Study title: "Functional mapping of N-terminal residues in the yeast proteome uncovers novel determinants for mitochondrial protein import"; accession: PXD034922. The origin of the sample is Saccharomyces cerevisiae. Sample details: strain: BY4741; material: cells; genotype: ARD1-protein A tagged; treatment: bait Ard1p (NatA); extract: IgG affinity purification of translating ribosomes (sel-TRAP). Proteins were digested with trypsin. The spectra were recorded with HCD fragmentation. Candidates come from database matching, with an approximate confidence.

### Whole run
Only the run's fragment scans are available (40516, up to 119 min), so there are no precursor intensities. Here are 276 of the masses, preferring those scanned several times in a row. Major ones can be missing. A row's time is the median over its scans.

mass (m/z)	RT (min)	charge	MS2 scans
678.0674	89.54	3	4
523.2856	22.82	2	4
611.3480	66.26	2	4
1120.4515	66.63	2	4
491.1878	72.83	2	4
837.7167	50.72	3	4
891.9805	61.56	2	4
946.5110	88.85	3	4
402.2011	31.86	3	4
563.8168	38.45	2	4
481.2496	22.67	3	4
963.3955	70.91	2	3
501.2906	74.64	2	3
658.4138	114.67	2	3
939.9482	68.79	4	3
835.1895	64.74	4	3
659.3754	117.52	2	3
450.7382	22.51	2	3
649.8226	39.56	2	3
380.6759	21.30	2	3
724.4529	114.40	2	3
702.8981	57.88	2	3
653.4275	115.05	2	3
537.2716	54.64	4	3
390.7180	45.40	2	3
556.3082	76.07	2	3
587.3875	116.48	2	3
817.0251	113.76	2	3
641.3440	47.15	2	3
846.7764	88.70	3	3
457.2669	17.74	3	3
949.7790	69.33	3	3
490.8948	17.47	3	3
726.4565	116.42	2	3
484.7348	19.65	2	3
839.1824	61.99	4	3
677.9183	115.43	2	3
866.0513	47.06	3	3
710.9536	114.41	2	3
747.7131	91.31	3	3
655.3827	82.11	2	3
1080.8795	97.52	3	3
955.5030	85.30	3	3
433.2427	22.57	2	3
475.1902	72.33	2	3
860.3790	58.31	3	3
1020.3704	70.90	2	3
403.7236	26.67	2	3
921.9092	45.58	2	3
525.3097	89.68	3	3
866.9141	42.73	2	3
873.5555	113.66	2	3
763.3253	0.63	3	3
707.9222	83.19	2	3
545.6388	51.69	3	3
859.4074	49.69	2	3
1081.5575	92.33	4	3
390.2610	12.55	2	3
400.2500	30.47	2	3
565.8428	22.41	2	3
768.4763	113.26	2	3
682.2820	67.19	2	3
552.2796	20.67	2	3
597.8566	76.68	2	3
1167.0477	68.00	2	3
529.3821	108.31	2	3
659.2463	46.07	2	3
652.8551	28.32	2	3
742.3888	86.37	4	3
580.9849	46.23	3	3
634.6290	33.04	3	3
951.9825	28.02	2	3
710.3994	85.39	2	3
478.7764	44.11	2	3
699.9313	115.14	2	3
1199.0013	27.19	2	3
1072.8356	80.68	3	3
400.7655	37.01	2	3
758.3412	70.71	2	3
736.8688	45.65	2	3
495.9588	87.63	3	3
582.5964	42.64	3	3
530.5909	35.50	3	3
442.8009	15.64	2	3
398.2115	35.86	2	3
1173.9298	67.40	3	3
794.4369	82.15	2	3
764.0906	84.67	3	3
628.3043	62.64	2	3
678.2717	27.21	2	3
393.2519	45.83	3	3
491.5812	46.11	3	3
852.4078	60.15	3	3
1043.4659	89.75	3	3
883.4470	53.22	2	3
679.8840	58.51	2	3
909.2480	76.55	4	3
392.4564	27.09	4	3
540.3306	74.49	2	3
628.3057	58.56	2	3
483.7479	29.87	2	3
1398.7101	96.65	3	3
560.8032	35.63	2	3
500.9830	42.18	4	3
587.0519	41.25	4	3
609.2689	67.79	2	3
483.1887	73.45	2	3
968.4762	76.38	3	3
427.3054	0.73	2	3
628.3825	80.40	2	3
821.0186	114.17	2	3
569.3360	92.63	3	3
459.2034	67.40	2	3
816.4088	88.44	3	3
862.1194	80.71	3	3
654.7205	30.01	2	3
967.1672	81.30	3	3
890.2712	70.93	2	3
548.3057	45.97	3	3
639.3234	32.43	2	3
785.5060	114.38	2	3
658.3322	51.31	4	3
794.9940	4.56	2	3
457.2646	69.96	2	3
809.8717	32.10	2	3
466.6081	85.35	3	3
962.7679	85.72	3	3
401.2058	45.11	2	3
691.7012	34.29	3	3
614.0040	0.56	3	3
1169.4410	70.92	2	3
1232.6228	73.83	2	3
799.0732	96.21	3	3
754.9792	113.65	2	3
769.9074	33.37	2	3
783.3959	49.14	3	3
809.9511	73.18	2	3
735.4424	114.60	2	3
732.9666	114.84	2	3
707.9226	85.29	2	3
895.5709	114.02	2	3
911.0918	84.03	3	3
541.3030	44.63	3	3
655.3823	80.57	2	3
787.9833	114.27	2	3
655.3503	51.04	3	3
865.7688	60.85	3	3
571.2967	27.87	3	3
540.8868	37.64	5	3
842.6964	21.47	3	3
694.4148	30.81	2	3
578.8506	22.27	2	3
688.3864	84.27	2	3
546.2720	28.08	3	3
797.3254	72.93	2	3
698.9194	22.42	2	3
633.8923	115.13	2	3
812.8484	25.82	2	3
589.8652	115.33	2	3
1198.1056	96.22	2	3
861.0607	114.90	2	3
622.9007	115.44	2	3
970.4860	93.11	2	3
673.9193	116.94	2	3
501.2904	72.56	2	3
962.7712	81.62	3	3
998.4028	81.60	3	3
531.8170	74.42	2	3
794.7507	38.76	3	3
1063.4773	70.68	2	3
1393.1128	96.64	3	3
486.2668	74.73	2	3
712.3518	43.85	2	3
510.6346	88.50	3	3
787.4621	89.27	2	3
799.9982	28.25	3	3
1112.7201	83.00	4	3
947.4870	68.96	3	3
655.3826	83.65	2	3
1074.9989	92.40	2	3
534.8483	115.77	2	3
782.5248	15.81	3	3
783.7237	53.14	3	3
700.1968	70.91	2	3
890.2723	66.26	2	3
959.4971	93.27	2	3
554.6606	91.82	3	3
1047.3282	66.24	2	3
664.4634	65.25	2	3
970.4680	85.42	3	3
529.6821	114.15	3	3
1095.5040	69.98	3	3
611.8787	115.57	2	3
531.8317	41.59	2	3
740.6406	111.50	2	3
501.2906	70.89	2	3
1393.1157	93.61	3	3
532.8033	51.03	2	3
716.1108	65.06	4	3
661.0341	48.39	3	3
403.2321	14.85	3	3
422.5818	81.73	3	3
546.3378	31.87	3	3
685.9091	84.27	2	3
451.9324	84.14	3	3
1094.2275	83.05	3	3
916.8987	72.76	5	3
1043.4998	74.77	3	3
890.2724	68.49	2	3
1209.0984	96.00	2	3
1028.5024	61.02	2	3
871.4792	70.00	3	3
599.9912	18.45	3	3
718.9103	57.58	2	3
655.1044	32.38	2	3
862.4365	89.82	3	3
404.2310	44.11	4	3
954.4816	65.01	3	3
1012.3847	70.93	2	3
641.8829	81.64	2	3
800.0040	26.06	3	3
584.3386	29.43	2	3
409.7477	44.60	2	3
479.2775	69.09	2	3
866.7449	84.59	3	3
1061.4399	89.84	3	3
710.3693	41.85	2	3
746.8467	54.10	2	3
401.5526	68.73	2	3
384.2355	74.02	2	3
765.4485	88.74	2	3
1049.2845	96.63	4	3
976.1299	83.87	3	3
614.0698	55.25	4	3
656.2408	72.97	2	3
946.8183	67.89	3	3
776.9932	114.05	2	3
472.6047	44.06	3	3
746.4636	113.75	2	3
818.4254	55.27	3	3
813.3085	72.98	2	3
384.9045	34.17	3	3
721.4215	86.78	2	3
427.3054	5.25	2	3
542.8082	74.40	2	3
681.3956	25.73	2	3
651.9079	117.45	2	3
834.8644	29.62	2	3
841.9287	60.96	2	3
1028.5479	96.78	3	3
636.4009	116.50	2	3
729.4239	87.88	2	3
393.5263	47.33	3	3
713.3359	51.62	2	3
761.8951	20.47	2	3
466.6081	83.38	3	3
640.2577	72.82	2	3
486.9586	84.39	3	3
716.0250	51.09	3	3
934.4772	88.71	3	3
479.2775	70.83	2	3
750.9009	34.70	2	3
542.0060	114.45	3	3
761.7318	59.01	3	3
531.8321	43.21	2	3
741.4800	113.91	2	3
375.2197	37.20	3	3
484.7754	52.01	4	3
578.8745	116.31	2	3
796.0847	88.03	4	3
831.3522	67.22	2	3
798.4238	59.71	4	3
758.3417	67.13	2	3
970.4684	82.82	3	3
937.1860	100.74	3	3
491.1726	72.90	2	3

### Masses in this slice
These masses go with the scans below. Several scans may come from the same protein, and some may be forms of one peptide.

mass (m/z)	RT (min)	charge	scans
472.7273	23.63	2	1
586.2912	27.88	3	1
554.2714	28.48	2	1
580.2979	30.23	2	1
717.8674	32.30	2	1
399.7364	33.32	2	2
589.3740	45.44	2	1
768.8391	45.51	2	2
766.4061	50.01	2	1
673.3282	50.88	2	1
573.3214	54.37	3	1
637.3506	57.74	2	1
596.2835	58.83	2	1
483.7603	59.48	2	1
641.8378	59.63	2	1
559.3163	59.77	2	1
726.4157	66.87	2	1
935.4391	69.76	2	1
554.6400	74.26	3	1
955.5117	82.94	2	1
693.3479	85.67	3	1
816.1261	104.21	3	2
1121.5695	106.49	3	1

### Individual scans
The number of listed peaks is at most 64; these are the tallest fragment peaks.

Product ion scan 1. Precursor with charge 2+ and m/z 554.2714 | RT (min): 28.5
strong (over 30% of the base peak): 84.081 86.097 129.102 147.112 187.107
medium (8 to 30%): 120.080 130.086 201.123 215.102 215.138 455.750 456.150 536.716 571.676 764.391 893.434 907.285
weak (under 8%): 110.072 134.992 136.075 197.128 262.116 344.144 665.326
Best candidate: DVEVNTTAMK - 0.90
What each peak is:
  187.107 a2
  147.112 y1
  129.102 y1-18
  84.081 immonium K-17
  215.102 b2
  893.434 y8
  130.086 y1-17
  764.391 y7
  665.326 y6
  344.144 b3

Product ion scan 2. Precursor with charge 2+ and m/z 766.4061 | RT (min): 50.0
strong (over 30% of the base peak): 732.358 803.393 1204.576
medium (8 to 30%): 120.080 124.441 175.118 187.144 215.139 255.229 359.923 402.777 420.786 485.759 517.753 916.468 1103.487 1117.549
Best candidate: ITLSNSLAGLDSNAR - 0.99
What each peak is:
  803.393 y8
  732.358 y7
  1204.576 y12
  916.468 y9
  215.139 b2
  1117.549 y11
  187.144 a2
  175.118 y1

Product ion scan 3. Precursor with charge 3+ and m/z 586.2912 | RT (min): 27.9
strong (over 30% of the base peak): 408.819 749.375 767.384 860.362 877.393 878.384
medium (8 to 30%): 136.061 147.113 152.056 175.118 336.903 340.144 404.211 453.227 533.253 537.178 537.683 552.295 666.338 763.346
Best candidate: MAHIVNTINTEEGAEK - 0.99
What each peak is:
  877.393 y8
  767.384 b7
  749.375 b7-18
  860.362 y8-17
  533.253 y5
  340.144 b3
  666.338 b6
  552.295 b5
  453.227 b4
  763.346 y7
  404.211 y4
  147.113 y1

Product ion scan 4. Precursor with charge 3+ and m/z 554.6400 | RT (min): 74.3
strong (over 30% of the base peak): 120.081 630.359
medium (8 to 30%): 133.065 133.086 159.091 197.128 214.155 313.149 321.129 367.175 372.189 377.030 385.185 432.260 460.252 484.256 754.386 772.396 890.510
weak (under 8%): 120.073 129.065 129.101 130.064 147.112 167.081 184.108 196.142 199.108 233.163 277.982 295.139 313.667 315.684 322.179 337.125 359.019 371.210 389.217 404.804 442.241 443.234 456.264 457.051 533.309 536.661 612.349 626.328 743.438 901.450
Best candidate: QIFAPSQFLPTWVK - 0.50; QLFAPSQFLPTWVK - 0.50
I/L variants: identical fragment masses.
What each peak is (first sequence):
  120.081 immonium F
  630.359 y5
  460.252 b4
  367.175 int(PTW-18)
  890.510 y7
  159.091 immonium W
  754.386 b7-18
  385.185 int(PTW)
  372.189 b3-17
  772.396 b7
  432.260 y3
  214.155 a2
  313.149 int(PSQ)
  484.256 int(PTWV)
  442.241 b4-18
  295.139 int(PSQ-18)
  533.309 y4
  389.217 b3
  315.684 y5^2
  743.438 y6
  626.328 b6-18
  443.234 b4-17
  901.450 b8-18
  199.108 int(PT)
  612.349 y5-18
  371.210 b3-18
  147.112 y1
  129.101 y1-18

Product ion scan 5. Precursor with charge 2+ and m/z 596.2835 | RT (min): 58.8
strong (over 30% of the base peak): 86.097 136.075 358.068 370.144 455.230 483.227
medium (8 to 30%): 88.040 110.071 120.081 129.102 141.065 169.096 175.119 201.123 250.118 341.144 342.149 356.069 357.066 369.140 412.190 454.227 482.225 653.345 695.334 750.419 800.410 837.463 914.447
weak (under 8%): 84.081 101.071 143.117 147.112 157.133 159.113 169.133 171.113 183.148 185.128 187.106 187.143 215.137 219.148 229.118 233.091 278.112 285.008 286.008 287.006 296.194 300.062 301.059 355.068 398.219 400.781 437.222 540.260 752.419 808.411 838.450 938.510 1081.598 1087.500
Best candidate: NYNFIFMSR - 0.98
What each peak is:
  86.097 immonium L/I
  136.075 immonium Y
  120.081 immonium F
  250.118 a2
  914.447 y7
  175.119 y1
  800.410 y6
  653.345 y5
  278.112 b2
  540.260 y4

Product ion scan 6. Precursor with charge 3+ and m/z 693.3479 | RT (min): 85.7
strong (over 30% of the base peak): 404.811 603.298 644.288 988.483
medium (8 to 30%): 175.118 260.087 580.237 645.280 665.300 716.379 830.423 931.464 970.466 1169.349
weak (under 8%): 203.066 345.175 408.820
Best candidate: SDGLSALAEFVGTNIGANWR - 0.90
What each peak is:
  603.298 y5
  988.483 y9
  716.379 y6
  260.087 b3
  830.423 y7
  175.118 y1
  931.464 y8
  203.066 b2

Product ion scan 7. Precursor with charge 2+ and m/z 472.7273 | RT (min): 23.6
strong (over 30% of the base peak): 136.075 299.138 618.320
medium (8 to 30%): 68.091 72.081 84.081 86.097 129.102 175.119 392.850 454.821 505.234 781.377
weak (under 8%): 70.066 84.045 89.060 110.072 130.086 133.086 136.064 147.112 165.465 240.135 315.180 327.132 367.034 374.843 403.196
Best candidate: YYLTNDR - 0.99
What each peak is:
  136.075 immonium Y
  618.320 y5
  299.138 a2
  505.234 y4
  175.119 y1
  86.097 immonium L/I
  781.377 y6
  327.132 b2

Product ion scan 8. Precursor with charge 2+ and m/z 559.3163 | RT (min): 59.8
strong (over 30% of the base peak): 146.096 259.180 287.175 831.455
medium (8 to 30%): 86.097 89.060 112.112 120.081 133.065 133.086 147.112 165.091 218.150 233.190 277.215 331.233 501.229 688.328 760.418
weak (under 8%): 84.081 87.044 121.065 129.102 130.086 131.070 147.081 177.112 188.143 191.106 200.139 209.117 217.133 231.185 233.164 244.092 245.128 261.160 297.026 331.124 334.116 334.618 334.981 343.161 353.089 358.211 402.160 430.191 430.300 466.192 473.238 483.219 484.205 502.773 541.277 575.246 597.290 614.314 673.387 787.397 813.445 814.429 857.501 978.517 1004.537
Best candidate: AEVMKEVIAK - 0.50
What each peak is:
  86.097 immonium L/I
  218.150 y2
  331.233 y3
  147.112 y1
  688.328 b6
  129.102 y1-18
  430.300 y4
  130.086 y1-17
  84.081 immonium K-17
  787.397 b7
  200.139 y2-18
  541.277 b5-18

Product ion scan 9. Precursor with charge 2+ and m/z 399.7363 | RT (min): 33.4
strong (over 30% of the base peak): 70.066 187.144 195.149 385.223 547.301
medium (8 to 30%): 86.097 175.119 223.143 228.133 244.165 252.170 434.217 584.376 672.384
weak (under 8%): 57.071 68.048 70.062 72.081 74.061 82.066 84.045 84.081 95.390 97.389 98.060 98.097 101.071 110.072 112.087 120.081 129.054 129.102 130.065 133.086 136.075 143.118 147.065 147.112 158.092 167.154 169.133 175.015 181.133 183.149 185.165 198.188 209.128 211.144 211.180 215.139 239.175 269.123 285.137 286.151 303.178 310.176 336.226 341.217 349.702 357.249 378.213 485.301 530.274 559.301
Best candidate: no confident match

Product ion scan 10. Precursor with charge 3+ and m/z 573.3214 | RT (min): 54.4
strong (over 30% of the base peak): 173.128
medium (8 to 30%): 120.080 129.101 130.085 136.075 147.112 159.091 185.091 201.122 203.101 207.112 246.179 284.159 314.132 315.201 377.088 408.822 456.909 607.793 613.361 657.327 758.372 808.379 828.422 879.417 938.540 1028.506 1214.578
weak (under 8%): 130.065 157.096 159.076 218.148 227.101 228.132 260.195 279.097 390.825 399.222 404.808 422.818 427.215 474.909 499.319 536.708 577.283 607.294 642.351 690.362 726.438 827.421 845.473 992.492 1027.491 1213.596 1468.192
Best candidate: VEHEAELALLNALPAK - 0.99
What each peak is:
  315.201 y3
  201.122 a2
  147.112 y1
  129.101 y1-18
  879.417 b8
  130.085 y1-17
  613.361 y6
  808.379 b7
  218.148 y2
  726.438 y7
  992.492 b9
  499.319 y5

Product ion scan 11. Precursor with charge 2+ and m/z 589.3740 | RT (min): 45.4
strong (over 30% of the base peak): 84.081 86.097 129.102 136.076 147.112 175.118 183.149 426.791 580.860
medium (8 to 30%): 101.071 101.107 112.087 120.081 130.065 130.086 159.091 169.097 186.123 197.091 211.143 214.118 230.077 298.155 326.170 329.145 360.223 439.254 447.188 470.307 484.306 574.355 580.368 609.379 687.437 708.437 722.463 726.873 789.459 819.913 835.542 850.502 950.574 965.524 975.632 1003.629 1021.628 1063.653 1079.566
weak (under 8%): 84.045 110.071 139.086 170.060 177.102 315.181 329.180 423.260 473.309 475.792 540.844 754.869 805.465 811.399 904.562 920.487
Best candidate: none found
A peptide near this m/z would explain some peaks: VNDYLTINVK (2+), giving y1 147.112, b2 214.118, b3 329.145, y3 360.223, y4 473.309, y5 574.355, y6 687.437, y7 850.502, y8 965.524, y9 1079.566

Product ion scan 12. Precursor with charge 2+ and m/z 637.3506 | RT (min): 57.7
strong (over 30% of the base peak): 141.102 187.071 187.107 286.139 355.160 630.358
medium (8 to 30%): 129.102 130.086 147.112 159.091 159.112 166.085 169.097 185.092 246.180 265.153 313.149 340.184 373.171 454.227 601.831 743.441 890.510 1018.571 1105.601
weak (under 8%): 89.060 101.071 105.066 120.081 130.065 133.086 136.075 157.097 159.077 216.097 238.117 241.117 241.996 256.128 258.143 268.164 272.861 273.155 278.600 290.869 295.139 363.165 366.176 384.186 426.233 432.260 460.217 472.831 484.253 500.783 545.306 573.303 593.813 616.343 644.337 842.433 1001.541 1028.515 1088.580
Best candidate: APSQFLPTWVK - 0.99
What each peak is:
  630.358 y5
  141.102 a2
  1105.601 y9
  890.510 y7
  169.097 b2
  743.441 y6
  147.112 y1
  159.091 immonium W
  601.831 y10^2
  313.149 int(PSQ)
  246.180 y2
  130.086 y1-17
  185.092 int(PS)
  129.102 y1-18
  1018.571 y8
  216.097 int(SQ)
  256.128 b3
  384.186 b4
  573.303 int(PSQFL)
  120.081 immonium F
  1001.541 y8-17
  644.337 b6
  295.139 int(PSQ-18)
  500.783 y8-18^2
  157.097 int(PS-28)
  460.217 int(PSQF)
  101.071 immonium Q
  842.433 b8
  363.165 int(SQF)
  432.260 y3
  484.253 int(PTWV)
  1028.515 b9
  366.176 b4-18
  1088.580 y9-17
  616.343 a6
  238.117 b3-18

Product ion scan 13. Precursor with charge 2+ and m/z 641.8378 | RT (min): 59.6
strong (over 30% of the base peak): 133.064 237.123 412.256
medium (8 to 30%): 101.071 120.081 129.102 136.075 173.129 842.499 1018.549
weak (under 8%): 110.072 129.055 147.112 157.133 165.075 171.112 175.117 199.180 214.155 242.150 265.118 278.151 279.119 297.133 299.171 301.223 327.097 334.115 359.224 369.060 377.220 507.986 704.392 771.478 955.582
Best candidate: TYSNLVDIVMK - 0.99
What each peak is:
  237.123 a2
  136.075 immonium Y
  1018.549 y9
  129.102 y1-18
  147.112 y1
  265.118 b2
  704.392 y6
  377.220 y3
  278.151 y2

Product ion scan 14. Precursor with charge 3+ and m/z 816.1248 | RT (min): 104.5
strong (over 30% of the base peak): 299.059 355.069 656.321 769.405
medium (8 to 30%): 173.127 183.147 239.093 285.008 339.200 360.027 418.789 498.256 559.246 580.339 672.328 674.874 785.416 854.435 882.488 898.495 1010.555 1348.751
Best candidate: SLPAFNEIILPIQQLLSAYTSK - 0.90
What each peak is:
  769.405 y7
  656.321 y6
  672.328 int(PAFNEI)
  173.127 a2
  1348.751 y12
  1010.555 y9
  339.200 int(PIQ)
  559.246 int(PAFNE)
  674.874 y12^2
  854.435 b8-18
  498.256 y4
  882.488 y8
  580.339 int(PIQQL)

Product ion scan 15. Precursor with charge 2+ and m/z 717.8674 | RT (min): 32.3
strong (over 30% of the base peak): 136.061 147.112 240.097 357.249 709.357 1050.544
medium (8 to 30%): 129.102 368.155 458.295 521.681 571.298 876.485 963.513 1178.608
Best candidate: QQQSSSMSITPIK - 0.99
What each peak is:
  357.249 y3
  147.112 y1
  240.097 b2-17
  1050.544 y10
  709.357 precursor-17^2
  368.155 b3-17
  458.295 y4
  963.513 y9
  129.102 y1-18
  1178.608 y11
  876.485 y8

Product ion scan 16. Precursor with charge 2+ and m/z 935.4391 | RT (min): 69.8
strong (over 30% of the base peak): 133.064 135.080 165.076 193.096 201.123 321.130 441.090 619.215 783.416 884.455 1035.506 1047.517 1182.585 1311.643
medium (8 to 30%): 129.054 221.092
Best candidate: SLGDWEFVETVGAGSMGK - 0.60
What each peak is:
  1035.506 y11
  1182.585 y12
  1311.643 y13
  201.123 b2

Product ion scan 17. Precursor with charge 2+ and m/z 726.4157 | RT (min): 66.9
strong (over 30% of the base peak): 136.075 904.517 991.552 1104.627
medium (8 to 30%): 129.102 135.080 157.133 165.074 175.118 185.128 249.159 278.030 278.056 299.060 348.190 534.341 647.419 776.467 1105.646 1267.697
Best candidate: IAYLSQEIVIFR - 0.99
What each peak is:
  991.552 y8
  136.075 immonium Y
  904.517 y7
  1104.627 y9
  348.190 b3
  185.128 b2
  776.467 y6
  647.419 y5
  534.341 y4
  175.118 y1
  157.133 a2
  1267.697 y10

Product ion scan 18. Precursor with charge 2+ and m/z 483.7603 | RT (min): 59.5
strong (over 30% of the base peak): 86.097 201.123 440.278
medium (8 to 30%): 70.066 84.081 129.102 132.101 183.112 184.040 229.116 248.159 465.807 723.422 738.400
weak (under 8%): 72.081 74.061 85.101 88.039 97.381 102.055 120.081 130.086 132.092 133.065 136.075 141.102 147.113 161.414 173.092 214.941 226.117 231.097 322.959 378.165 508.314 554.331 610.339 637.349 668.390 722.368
Best candidate: DLTEFLTK - 0.99
What each peak is:
  86.097 immonium L/I
  201.123 a2
  738.400 y6
  229.116 b2
  129.102 y1-18
  84.081 immonium K-17
  248.159 y2
  147.113 y1
  88.039 a1
  637.349 y5
  378.165 int(TEF)
  130.086 y1-17
  120.081 immonium F
  231.097 int(TE)
  508.314 y4
  74.061 immonium T
  102.055 immonium E

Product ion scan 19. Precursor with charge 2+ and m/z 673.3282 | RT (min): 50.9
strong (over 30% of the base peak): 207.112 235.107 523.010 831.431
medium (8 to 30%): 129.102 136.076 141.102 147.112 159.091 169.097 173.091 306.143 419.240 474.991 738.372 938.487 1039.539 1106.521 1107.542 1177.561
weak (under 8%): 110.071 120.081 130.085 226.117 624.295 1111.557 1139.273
Best candidate: APAGSMPSIDFPR - 0.70
What each peak is:
  831.431 y7
  141.102 a2
  1106.521 y10
  169.097 b2
  419.240 y3
  1177.561 y11
  120.081 immonium F
  226.117 int(PAG)

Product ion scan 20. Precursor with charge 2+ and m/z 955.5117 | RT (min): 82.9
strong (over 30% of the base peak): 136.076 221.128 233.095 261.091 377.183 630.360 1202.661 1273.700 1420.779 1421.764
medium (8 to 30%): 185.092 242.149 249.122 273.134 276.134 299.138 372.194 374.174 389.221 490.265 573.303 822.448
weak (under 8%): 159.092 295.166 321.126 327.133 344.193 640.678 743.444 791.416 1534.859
Best candidate: TFQIFAPSQFLPTWVK - 0.45; TFQLFAPSQFLPTWVK - 0.45
I/L variants: identical fragment masses.
What each peak is (first sequence):
  1202.661 y10
  630.360 y5
  377.183 b3
  1420.779 y12
  221.128 a2
  1273.700 y11
  249.122 b2
  185.092 int(PS)
  276.134 int(FQ)
  242.149 int(QI)
  490.265 b4
  822.448 y14-18^2
  389.221 int(FQI)
  573.303 int(PSQFL)
  743.444 y6
  159.092 immonium W

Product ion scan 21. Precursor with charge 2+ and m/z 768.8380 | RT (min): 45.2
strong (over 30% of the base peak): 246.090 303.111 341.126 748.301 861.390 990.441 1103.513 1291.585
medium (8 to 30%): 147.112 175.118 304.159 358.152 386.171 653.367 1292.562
Best candidate: MNGMIELEEGEER - 0.99
What each peak is:
  990.441 y8
  303.111 b3
  1103.513 y9
  861.390 y7
  748.301 y6
  1291.585 y11
  246.090 b2
  304.159 y2
  175.118 y1

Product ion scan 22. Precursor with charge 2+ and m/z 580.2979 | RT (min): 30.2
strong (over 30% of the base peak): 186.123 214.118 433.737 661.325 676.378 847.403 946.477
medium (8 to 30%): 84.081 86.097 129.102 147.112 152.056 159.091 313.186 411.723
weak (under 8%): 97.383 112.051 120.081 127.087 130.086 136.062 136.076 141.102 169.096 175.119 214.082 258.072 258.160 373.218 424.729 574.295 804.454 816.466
Best candidate: NVVWSSNPTR - 0.99
What each peak is:
  186.123 a2
  847.403 y7
  214.118 b2
  946.477 y8
  661.325 y6
  313.186 b3
  159.091 immonium W
  373.218 y3
  258.160 y2-18
  175.119 y1
  574.295 y5

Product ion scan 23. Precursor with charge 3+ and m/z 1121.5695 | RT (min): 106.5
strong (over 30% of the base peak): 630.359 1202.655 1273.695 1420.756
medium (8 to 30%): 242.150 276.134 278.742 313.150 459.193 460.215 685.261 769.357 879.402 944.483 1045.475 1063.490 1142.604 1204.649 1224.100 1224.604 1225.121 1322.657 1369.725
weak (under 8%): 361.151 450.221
Best candidate: QITDDELTFLYNTFQIFAPSQFLPTWVK - 0.60
What each peak is:
  1202.655 y10
  630.359 y5
  1420.756 y12
  1273.695 y11
  1045.475 b9-18
  1063.490 b9
  242.150 b2
  313.150 int(PSQ)
  276.134 int(FQ)
  685.261 b6-17
  460.215 int(PSQF)

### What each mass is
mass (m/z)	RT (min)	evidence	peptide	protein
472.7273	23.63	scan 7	YYLTNDR	DPB2
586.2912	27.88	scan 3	MAHIVNTINTEEGAEK	NOP14
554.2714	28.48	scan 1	DVEVNTTAMK	KIN1
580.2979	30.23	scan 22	NVVWSSNPTR	DPB2
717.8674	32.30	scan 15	QQQSSSMSITPIK	DPB2
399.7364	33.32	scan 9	no label	-
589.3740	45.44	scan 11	no label	-
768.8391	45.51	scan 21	MNGMIELEEGEER	NOP14
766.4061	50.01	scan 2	ITLSNSLAGLDSNAR	CST26
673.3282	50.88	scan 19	APAGSMPSIDFPR (uncertain)	KIN1, if the peptide is right
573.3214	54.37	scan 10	VEHEAELALLNALPAK	NUG1
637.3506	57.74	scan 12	APSQFLPTWVK	TY1B-ER1 (or a close relative)
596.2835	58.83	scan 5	NYNFIFMSR	CST26
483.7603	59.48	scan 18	DLTEFLTK	CHO2
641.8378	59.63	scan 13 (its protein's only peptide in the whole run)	TYSNLVDIVMK	MRS1 (rests on one peptide)
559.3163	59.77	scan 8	AEVMKEVIAK (uncertain)	NOP14, if the peptide is right
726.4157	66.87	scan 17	IAYLSQEIVIFR	DPB2
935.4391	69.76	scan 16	SLGDWEFVETVGAGSMGK (uncertain)	KIN1, if the peptide is right
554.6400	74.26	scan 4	QIFAPSQFLPTWVK (I or L uncertain)	TY1B-ER1 (or a close relative)
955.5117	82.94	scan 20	TFQIFAPSQFLPTWVK (I or L uncertain)	TY1B-ER1 (or a close relative)
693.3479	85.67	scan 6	SDGLSALAEFVGTNIGANWR	DPB2
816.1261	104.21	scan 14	SLPAFNEIILPIQQLLSAYTSK	NOP14
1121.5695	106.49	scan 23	QITDDELTFLYNTFQIFAPSQFLPTWVK (uncertain)	TY1B-ER1 (or a close relative), if the peptide is right

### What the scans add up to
- Scans 2 and 5: 2 peptides of 2-acyl-1-lysophosphatidylinositol acyltransferase (CST26, P38226). These scans cover residues 154-162 and 169-183 of its 397 residues.
- Scans 3, 14 and 21: 3 peptides of Nucleolar complex protein 14 (NOP14, Q99207). These scans cover residues 314-326, 653-674 and 781-796 of its 810 residues. Scan 8 may belong here too.
- Scans 4, 12 and 20: 3 peptides of Transposon Ty1-ER1 Gag-Pol polyprotein (TY1B-ER1, Q03612). These scans cover residues 223-238 of its 1755 residues. Each could also come from a close relative. Scan 23 may belong here too.
- Scans 6, 7, 15, 17 and 22: 5 peptides of DNA polymerase epsilon subunit B (DPB2, P24482). These scans cover residues 35-54, 222-228, 260-272 and 522-543 of its 689 residues.